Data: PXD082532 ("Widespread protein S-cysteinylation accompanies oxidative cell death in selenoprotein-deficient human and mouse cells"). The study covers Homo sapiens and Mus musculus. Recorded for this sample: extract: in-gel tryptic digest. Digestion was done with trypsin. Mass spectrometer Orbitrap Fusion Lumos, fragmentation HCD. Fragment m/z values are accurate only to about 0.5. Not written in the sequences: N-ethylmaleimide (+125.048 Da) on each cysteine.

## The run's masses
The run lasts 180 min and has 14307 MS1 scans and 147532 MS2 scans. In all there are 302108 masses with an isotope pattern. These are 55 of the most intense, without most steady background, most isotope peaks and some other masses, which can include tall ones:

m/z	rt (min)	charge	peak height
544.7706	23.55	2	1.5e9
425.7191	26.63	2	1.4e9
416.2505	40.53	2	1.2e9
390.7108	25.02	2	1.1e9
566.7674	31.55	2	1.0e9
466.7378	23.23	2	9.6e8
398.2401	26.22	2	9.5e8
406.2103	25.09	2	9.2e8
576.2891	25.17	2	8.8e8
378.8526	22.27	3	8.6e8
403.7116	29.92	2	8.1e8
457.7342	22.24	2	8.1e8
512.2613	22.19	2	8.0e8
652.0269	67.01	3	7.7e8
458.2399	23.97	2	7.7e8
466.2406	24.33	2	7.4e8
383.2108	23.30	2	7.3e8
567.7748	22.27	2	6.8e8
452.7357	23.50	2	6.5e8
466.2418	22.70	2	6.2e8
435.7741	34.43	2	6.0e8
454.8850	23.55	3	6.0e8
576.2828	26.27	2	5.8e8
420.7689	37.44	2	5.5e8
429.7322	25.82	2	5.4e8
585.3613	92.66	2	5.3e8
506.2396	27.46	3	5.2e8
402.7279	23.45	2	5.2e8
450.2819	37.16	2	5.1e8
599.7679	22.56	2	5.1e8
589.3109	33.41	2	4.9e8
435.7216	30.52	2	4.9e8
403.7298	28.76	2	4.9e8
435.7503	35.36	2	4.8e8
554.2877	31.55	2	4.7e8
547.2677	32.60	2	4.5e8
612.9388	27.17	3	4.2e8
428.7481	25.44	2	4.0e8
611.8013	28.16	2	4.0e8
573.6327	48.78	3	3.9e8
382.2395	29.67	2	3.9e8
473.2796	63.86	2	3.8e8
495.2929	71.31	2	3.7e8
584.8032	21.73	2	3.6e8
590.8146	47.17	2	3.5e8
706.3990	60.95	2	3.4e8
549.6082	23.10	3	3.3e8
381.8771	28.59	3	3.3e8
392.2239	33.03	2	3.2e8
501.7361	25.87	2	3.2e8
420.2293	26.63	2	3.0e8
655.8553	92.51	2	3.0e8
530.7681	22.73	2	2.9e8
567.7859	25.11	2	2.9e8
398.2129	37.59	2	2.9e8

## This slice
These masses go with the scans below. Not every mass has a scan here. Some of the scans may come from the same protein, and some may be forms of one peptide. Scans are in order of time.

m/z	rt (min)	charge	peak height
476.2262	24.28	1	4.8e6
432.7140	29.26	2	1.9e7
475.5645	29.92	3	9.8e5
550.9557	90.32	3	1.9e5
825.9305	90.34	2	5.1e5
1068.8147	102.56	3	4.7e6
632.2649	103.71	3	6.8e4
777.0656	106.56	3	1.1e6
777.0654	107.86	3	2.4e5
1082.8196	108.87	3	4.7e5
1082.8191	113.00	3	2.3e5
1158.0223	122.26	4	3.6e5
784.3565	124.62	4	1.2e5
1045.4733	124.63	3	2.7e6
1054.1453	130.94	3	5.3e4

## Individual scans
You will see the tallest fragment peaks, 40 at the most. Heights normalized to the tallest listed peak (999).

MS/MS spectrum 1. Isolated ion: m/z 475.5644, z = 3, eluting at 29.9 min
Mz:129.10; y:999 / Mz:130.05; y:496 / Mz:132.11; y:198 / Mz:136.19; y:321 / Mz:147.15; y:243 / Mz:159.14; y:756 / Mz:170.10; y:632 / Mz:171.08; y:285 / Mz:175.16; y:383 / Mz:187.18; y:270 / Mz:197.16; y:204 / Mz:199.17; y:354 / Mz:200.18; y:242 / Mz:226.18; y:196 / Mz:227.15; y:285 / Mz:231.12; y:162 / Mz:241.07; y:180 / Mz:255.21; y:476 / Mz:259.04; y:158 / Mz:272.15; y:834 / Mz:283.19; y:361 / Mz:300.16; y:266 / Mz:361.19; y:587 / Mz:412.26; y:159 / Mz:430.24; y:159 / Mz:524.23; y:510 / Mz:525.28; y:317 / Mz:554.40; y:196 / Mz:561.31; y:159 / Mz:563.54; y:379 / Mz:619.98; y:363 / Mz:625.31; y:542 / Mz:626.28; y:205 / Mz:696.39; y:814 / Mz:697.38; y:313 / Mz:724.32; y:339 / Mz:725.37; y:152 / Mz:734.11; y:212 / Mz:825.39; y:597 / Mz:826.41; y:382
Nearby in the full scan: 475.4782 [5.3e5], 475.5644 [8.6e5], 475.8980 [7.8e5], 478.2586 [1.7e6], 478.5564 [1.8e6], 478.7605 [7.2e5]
Peak identities: y1 +R (175.16), y3 +GE (361.19), y4 +Y (524.23), y5 +T (625.31), y6 +A (696.39), y7 +E (825.39), y10 2+ +GDK (563.54), y11 2+ +I (619.98), b2 +WI (300.16), b10 2+ (561.31), y10-H2O 2+ (554.40), a2 (272.15), imm. Y (136.19), imm. W (159.14), y5 13C (626.28), y6 13C (697.38), y7 13C (826.41)
Putative IDs:
- WIGDKEATYGER	99%

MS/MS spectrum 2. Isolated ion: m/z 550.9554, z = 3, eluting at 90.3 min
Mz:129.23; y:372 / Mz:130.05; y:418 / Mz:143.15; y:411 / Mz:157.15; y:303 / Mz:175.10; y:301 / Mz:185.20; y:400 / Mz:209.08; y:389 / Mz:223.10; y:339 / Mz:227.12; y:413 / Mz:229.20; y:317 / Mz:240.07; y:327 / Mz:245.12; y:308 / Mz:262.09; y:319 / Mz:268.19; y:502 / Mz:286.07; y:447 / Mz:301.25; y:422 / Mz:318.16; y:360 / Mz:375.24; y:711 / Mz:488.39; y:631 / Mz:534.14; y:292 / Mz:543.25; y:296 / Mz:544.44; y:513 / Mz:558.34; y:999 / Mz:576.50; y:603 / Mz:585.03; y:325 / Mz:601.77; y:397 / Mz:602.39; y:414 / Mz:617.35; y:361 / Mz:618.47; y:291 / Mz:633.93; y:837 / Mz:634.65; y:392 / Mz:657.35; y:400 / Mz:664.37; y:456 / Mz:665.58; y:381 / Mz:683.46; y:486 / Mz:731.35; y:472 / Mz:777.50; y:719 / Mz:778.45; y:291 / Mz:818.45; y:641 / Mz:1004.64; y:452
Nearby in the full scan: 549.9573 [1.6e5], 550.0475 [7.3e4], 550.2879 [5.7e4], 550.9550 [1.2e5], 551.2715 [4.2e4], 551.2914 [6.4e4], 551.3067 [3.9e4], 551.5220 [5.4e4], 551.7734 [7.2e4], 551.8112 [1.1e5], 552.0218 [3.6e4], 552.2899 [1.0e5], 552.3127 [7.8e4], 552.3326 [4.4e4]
Peak identities: y1 +R (175.10), y2 +S (262.09), y3 +I (375.24), y4 +L (488.39), y5 +E (617.35), y6 +N (731.35), y7 +S (818.45), y9 2+ +TF (534.14), b3 +GLM[Oxidation] (318.16), y1-H2O (157.15), a2 (143.15)
Putative IDs:
- GLM[Oxidation]PGLTFSNELISR	99%

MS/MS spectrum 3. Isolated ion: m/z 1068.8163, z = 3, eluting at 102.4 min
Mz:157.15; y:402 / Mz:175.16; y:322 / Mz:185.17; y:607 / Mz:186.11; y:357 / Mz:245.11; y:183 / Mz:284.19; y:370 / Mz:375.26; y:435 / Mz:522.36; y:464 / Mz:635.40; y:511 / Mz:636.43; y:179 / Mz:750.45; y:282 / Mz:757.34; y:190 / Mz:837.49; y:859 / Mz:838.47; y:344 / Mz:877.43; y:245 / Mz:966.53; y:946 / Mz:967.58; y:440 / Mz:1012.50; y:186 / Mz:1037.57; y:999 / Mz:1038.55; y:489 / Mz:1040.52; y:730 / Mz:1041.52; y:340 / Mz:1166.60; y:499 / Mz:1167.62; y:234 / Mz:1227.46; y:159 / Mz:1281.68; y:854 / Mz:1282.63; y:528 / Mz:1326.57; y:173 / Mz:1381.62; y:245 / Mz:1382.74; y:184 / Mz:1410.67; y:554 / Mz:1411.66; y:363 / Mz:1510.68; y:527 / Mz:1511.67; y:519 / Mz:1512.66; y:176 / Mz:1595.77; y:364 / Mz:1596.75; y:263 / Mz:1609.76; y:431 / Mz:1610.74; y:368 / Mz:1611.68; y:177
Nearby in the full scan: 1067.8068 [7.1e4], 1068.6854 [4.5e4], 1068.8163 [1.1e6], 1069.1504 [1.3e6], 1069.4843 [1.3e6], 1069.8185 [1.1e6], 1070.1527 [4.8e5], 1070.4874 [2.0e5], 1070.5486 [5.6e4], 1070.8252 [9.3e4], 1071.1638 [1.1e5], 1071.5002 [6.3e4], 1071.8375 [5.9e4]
Peak identities: y1 +R (175.16), y3 +SI (375.26), y4 +F (522.36), y5 +I (635.40), y6 +D (750.45), y7 +S (837.49), y8 +E (966.53), y9 +A (1037.57), y10 +E (1166.60), y11 +D (1281.68), y12 +E (1410.67), y14 +GQ (1595.77), b2 +AL (185.17), b3 +V (284.19), b7 (877.43), b8 +Y (1040.52), b11 +PED (1381.62), b13 +EV (1609.76), a8 (1012.50), a2 or y1-H2O (157.15), b12 or y25 2+ (1510.68), y5 13C (636.43), y7 13C (838.47), y8 13C (967.58), y9 13C (1038.55), b8 13C (1041.52), y10 13C (1167.62), y11 13C (1282.63), b11 13C (1382.74), y12 13C (1411.66), y14 13C (1596.75), b13 13C (1610.74)
Putative IDs:
- ALVLDCHYPEDEVGQEDEAESDIFSIR	99%

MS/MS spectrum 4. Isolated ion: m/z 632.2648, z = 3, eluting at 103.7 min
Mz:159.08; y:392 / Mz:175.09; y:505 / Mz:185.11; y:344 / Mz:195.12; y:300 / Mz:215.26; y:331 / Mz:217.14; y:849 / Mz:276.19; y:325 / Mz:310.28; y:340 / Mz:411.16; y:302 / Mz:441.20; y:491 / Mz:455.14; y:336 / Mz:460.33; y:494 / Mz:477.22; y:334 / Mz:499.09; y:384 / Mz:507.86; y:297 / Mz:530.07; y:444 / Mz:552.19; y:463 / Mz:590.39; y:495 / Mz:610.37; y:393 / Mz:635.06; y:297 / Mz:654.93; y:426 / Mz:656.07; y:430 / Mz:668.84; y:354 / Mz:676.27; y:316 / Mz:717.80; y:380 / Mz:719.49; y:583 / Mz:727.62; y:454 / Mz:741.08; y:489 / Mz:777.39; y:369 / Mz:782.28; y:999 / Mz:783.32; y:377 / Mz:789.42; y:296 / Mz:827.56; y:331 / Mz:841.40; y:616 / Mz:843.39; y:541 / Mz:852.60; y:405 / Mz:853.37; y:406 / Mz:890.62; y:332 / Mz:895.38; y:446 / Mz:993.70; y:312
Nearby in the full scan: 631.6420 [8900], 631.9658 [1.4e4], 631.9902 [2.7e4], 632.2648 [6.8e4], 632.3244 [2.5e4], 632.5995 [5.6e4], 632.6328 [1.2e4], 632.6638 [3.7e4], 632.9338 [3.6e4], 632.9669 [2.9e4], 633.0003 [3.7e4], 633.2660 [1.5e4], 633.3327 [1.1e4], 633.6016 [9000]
Peak identities: y3 +M[Oxidation]FK (441.20), y5 +CL (782.28), y6 +A (853.37), y10 2+ (741.08), y13 2+ +EGL (890.62), b5 (552.19), b7 +CD (895.38), b11 2+ (727.62), y2-H2O (276.19), a2 (217.14), y5 13C (783.32)
Putative IDs:
- DEGLHCDFACLM[Oxidation]FK	99%

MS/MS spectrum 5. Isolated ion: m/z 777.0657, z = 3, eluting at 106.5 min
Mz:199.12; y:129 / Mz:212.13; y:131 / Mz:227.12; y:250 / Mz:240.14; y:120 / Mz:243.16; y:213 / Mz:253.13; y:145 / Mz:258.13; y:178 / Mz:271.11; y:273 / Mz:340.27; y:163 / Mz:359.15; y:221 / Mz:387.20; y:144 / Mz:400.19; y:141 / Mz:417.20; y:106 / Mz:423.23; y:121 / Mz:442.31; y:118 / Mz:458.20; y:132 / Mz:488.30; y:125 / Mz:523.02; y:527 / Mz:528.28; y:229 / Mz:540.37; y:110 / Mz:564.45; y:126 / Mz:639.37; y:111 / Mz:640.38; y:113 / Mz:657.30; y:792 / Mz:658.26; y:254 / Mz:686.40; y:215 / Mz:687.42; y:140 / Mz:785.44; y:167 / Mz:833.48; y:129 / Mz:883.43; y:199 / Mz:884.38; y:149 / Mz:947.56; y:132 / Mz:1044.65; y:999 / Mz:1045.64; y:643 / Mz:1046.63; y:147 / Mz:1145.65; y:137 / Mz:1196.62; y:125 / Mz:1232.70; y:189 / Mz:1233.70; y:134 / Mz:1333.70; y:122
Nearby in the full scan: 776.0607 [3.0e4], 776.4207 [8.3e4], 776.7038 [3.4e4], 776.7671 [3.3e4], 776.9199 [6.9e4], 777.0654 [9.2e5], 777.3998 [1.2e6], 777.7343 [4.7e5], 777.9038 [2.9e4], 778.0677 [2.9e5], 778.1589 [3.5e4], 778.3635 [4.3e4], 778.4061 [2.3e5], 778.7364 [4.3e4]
Peak identities: y3 +VIK (359.15), y4 +E (488.30), y6 +VV (686.40), y7 +F (833.48), y7 2+ (417.20), y8 +N (947.56), y9 +P (1044.65), y9 2+ (523.02), y10 +T (1145.65), y11 +S (1232.70), y12 +T (1333.70), b2 +[Acetyl]-VE (271.11), b3 +E (400.19), b4 +Q (528.28), b5 +E (657.30), b7 +PE (883.43), b7 2+ (442.31), y10-H2O 2+ (564.45), b2-H2O (253.13), b5-H2O (639.37), a2 or y2-NH3 (243.16), b5 13C (658.26), y9 13C (1045.64), y11 13C (1233.70)
Putative IDs:
- [Acetyl]-VEEQEPELTSTPNFVVEVIK	85%
- other	15%

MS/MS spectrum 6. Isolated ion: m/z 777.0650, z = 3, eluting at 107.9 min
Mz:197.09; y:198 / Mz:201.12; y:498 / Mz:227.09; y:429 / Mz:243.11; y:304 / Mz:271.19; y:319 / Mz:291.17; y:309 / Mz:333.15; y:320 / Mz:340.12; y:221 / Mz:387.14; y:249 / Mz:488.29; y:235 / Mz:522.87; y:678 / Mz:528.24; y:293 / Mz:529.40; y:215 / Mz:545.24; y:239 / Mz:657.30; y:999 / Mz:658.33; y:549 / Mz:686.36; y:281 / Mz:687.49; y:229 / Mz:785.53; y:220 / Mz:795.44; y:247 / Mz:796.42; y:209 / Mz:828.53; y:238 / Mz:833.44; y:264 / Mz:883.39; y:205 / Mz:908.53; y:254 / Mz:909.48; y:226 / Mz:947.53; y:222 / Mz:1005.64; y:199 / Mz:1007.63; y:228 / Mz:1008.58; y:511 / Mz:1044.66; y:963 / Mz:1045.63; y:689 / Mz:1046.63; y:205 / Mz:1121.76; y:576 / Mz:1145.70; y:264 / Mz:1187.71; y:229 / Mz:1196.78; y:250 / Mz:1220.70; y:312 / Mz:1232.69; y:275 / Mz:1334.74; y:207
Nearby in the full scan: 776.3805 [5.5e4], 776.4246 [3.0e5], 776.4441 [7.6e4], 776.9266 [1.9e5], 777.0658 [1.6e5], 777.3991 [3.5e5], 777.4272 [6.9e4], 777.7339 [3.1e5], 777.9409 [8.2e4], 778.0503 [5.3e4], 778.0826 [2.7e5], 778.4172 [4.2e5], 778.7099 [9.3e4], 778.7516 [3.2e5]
The same precursor as scan 5. The peaks in common include that scan's y4, y6, y7, y8, y9, y9 2+, y10 and y11.
Peak identities: y4 (488.29), y6 +VV (686.36), y7 +F (833.44), y8 +N (947.53), y9 +P (1044.66), y9 2+ (522.87), y10 +T (1145.70), y11 +S (1232.69), b2 +[Acetyl]-VE (271.19), b4 +EQ (528.24), b5 +E (657.30), b7 +PE (883.39), a2 (243.11), b5 13C (658.33), y9 13C (1045.63)
Putative IDs:
- [Acetyl]-VEEQEPELTSTPNFVVEVIK	85%
- other	15%

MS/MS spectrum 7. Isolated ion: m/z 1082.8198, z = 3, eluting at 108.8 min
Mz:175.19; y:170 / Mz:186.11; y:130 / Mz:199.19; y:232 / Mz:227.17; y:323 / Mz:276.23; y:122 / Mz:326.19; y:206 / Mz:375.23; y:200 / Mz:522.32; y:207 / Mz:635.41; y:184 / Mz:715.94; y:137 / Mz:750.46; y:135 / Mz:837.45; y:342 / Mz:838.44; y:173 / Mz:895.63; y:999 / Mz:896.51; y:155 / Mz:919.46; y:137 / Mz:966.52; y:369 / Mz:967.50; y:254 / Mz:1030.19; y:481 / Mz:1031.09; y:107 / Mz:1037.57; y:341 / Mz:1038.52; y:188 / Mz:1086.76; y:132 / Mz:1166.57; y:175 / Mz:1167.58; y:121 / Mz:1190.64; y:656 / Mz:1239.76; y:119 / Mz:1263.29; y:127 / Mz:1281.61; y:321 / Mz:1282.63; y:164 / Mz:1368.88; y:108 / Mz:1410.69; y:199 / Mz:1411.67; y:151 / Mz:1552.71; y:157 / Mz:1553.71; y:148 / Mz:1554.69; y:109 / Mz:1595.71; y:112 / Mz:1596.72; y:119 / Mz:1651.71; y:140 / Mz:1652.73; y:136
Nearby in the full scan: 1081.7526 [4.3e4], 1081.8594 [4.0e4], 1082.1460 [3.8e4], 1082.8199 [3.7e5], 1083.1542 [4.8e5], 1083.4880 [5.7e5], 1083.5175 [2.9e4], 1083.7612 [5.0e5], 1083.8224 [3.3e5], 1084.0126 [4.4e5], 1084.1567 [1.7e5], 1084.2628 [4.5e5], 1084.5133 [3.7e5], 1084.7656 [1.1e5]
Compared with scan 3, this peptide measures about 42.01 Da heavier. The peaks in common include that scan's y6, y7, y8, y9, y10, y11, y12 and y14. Shifted by that mass: that scan's b2 to 227.17, b3 to 326.19, b7 to 919.46, b13 to 1651.71.
Peak identities: y1 +R (175.19), y3 +SI (375.23), y4 +F (522.32), y5 +I (635.41), y6 +D (750.46), y7 +S (837.45), y8 +E (966.52), y9 +A (1037.57), y10 +E (1166.57), y11 +D (1281.61), y12 +E (1410.69), y14 +GQ (1595.71), b2 +[Acetyl]-AL (227.17), b3 +V (326.19), b7 (919.46), b12 (1552.71), b13 +V (1651.71), a2 (199.19), y7 13C (838.44), y8 13C (967.50), y9 13C (1038.52), y10 13C (1167.58), y11 13C (1282.63), y12 13C (1411.67), b12 13C (1553.71), y14 13C (1596.72), b13 13C (1652.73)
Putative IDs:
- [Acetyl]-ALVLDCHYPEDEVGQEDEAESDIFSIR	75%
- other	25%

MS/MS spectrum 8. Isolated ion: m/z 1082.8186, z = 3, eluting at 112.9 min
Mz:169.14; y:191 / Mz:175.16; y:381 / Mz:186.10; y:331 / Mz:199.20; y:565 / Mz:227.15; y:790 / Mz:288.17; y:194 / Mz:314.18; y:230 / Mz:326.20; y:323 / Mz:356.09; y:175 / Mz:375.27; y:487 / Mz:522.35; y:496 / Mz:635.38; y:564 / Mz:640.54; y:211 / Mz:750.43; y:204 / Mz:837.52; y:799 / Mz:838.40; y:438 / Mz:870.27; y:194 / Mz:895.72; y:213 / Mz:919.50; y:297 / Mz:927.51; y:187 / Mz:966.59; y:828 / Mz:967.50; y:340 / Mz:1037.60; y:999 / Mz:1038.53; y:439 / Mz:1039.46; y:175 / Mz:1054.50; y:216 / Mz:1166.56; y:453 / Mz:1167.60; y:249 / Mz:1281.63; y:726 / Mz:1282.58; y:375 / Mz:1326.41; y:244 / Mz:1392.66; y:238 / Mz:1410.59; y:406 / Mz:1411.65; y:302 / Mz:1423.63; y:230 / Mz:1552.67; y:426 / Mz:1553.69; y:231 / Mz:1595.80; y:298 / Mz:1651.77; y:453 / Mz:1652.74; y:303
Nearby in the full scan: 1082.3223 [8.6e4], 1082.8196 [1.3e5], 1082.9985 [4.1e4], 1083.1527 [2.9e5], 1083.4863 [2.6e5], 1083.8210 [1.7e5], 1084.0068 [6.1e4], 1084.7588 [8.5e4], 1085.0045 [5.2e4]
Peak identities: y1 +R (175.16), y2 +I (288.17), y3 +S (375.27), y4 +F (522.35), y5 +I (635.38), y6 +D (750.43), y7 +S (837.52), y8 +E (966.59), y9 +A (1037.60), y10 +E (1166.56), y11 +D (1281.63), y12 +E (1410.59), y14 +GQ (1595.80), b2 +[Acetyl]-AL (227.15), b3 +V (326.20), b7 (919.50), b11 (1423.63), b12 +E (1552.67), b13 +V (1651.77), y12-H2O (1392.66), a2 (199.20), a8 (1054.50), y7 13C (838.40), y8 13C (967.50), y9 13C (1038.53), y10 13C (1167.60), y11 13C (1282.58), y12 13C (1411.65), b12 13C (1553.69), b13 13C (1652.74)
Putative IDs:
- [Acetyl]-ALVLDCHYPEDEVGQEDEAESDIFSIR	40%
- other	60%

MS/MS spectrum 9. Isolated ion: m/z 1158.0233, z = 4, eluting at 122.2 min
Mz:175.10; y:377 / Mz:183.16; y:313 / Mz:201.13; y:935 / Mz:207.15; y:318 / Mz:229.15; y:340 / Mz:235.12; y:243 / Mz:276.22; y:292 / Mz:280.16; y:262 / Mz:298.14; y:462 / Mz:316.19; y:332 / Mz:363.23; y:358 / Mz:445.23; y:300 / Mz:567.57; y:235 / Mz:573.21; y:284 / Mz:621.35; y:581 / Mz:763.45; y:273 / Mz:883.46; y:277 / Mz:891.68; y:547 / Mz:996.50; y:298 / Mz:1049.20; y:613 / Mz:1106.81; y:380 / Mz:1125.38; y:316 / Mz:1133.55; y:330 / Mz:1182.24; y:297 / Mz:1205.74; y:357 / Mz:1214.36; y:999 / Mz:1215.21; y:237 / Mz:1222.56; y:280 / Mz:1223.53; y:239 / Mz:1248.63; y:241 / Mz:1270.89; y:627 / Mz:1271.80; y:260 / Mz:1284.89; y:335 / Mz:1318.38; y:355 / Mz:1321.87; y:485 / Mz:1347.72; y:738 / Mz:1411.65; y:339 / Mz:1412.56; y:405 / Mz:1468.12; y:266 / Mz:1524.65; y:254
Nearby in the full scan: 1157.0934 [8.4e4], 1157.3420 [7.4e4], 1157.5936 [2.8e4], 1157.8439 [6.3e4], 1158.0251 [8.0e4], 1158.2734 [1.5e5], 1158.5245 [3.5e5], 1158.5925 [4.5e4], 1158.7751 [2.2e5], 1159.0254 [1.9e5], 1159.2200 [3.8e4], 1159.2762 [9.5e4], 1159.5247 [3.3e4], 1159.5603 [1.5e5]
Peak identities: y1 +R (175.10), y5 (621.35), y7 +M[Oxidation]D (883.46), y8 +L (996.50), y9 +H (1133.55), y9 2+ (567.57), y10 +D (1248.63), y11 +Y (1411.65), y12 +L (1524.65), y14 2+ +WA (891.68), y17 2+ +SLD (1049.20), y18 2+ +D (1106.81), y20 2+ +NT (1214.36), y21 2+ +L (1270.89), y30 3+ (1222.56), y33 3+ +TGE (1318.38), y37 3+ (1468.12), b2 +EV (229.15), b3 +S (316.19), b3-H2O (298.14), b4-H2O (445.23), b5-H2O (573.21), a2 (201.13)
Putative IDs:
- EVSFQSTGESEWKDTNYTLNTDSLDWALYDHLM[Oxidation]DFLADR	90%

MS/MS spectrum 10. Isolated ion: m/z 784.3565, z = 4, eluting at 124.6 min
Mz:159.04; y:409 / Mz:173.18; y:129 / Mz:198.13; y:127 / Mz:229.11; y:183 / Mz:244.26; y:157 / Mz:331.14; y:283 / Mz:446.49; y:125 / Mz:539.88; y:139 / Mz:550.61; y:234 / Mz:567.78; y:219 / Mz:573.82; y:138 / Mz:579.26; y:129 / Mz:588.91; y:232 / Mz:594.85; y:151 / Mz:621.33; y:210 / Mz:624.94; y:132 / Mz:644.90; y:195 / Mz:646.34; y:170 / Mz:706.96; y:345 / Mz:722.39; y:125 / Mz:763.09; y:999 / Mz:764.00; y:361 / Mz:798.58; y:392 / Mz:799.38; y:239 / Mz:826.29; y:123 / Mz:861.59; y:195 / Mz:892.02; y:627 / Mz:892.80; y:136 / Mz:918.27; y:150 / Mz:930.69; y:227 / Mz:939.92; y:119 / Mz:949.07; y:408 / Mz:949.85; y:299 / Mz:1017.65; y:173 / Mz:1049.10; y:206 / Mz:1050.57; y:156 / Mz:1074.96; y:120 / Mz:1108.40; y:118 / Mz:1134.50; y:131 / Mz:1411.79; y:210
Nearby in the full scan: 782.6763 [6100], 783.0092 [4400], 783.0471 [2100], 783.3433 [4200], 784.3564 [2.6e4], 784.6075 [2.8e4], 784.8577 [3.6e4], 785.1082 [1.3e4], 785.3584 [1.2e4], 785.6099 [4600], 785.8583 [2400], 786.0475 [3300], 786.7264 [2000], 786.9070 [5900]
Against scan 9, the neutral mass is about 1494.67 Da lighter. The peaks in common include that scan's y5, y11 and y17 2+.
Peak identities: y5 (621.33), y10 2+ (624.94), y11 +Y (1411.79), y12 2+ +L (763.09), y13 2+ +A (798.58), y14 3+ +W (594.85), y15 2+ +D (949.07), y17 2+ +SL (1049.10), b3 +DTN (331.14), y15-H2O 2+ (939.92), b10-NH3 (1108.40), imm. W (159.04)
Putative IDs:
- DTNYTLNTDSLDWALYDHLM[Oxidation]DFLADR	90%

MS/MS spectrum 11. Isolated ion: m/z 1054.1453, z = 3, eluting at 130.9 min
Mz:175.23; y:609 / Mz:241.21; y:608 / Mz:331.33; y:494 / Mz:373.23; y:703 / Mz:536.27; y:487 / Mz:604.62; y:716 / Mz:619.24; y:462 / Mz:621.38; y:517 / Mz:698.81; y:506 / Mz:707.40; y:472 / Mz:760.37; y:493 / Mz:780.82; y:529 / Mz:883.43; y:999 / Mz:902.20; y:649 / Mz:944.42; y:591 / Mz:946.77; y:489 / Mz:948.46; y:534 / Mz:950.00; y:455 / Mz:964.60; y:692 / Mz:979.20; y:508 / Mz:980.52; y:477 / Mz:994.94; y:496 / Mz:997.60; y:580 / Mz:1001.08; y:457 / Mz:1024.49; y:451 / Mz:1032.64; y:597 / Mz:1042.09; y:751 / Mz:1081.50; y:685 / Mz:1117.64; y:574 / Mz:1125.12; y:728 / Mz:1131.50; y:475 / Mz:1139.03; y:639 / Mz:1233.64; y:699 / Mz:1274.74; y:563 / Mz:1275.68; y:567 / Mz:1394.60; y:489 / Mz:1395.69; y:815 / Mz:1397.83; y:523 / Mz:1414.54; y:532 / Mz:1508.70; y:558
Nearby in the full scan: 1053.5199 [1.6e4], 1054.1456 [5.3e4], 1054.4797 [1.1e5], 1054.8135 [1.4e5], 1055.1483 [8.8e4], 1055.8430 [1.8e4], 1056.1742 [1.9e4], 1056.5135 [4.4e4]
Peak identities: y1 +R (175.23), y5 (621.38), y8 +LMD (980.52), y9 +H (1117.64), y12 +LYD (1508.70), y16 2+ (997.60), y23 2+ (1394.60), b3 +[Acetyl]-DTN (373.23), b4 +Y (536.27), b8-NH3 (948.46), b15 2+ or y14 2+ (883.43), y11 or b12 (1395.69)
Putative IDs:
- [Acetyl]-DTNYTLNTDSLDWALYDHLMDFLADR	40%
- other	60%

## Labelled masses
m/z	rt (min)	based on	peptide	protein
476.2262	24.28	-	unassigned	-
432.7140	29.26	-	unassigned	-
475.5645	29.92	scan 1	WIGDKEATYGER	RRM2
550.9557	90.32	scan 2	GLM[Oxidation]PGLTFSNELISR	RRM2 (or a close relative)
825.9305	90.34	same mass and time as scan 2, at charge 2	GLM[Oxidation]PGLTFSNELISR	RRM2 (or a close relative)
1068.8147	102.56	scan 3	ALVLDCHYPEDEVGQEDEAESDIFSIR	C1QBP
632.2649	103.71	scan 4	DEGLHCDFACLM[Oxidation]FK	RRM2
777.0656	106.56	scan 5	[Acetyl]-VEEQEPELTSTPNFVVEVIK	C1QBP
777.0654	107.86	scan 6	[Acetyl]-VEEQEPELTSTPNFVVEVIK	C1QBP
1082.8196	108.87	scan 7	[Acetyl]-ALVLDCHYPEDEVGQEDEAESDIFSIR (uncertain)	C1QBP, if the peptide is right
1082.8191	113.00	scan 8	[Acetyl]-ALVLDCHYPEDEVGQEDEAESDIFSIR (only a guess)	C1QBP, if the peptide is right
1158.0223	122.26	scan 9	EVSFQSTGESEWKDTNYTLNTDSLDWALYDHLM[Oxidation]DFLADR	C1QBP
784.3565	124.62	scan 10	DTNYTLNTDSLDWALYDHLM[Oxidation]DFLADR	C1QBP
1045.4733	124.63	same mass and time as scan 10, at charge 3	DTNYTLNTDSLDWALYDHLM[Oxidation]DFLADR	C1QBP
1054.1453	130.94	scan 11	[Acetyl]-DTNYTLNTDSLDWALYDHLMDFLADR (only a guess)	C1QBP, if the peptide is right

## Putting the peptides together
- Scans 1, 2 and 4: 3 peptides of Ribonucleoside-diphosphate reductase subunit M2 (RRM2, P31350, Homo sapiens). These scans cover residues 213-224 and 250-278 of its 389 residues. 1 of the peptides could also come from a close relative.
- Scans 3, 5, 6, 9 and 10: 4 peptides of Complement component 1 Q subcomponent-binding protein, mitochondrial (C1QBP, Q07021, Homo sapiens). These scans cover residues 155-174 and 181-246 of its 282 residues. Scans 7, 8 and 11 may belong here too.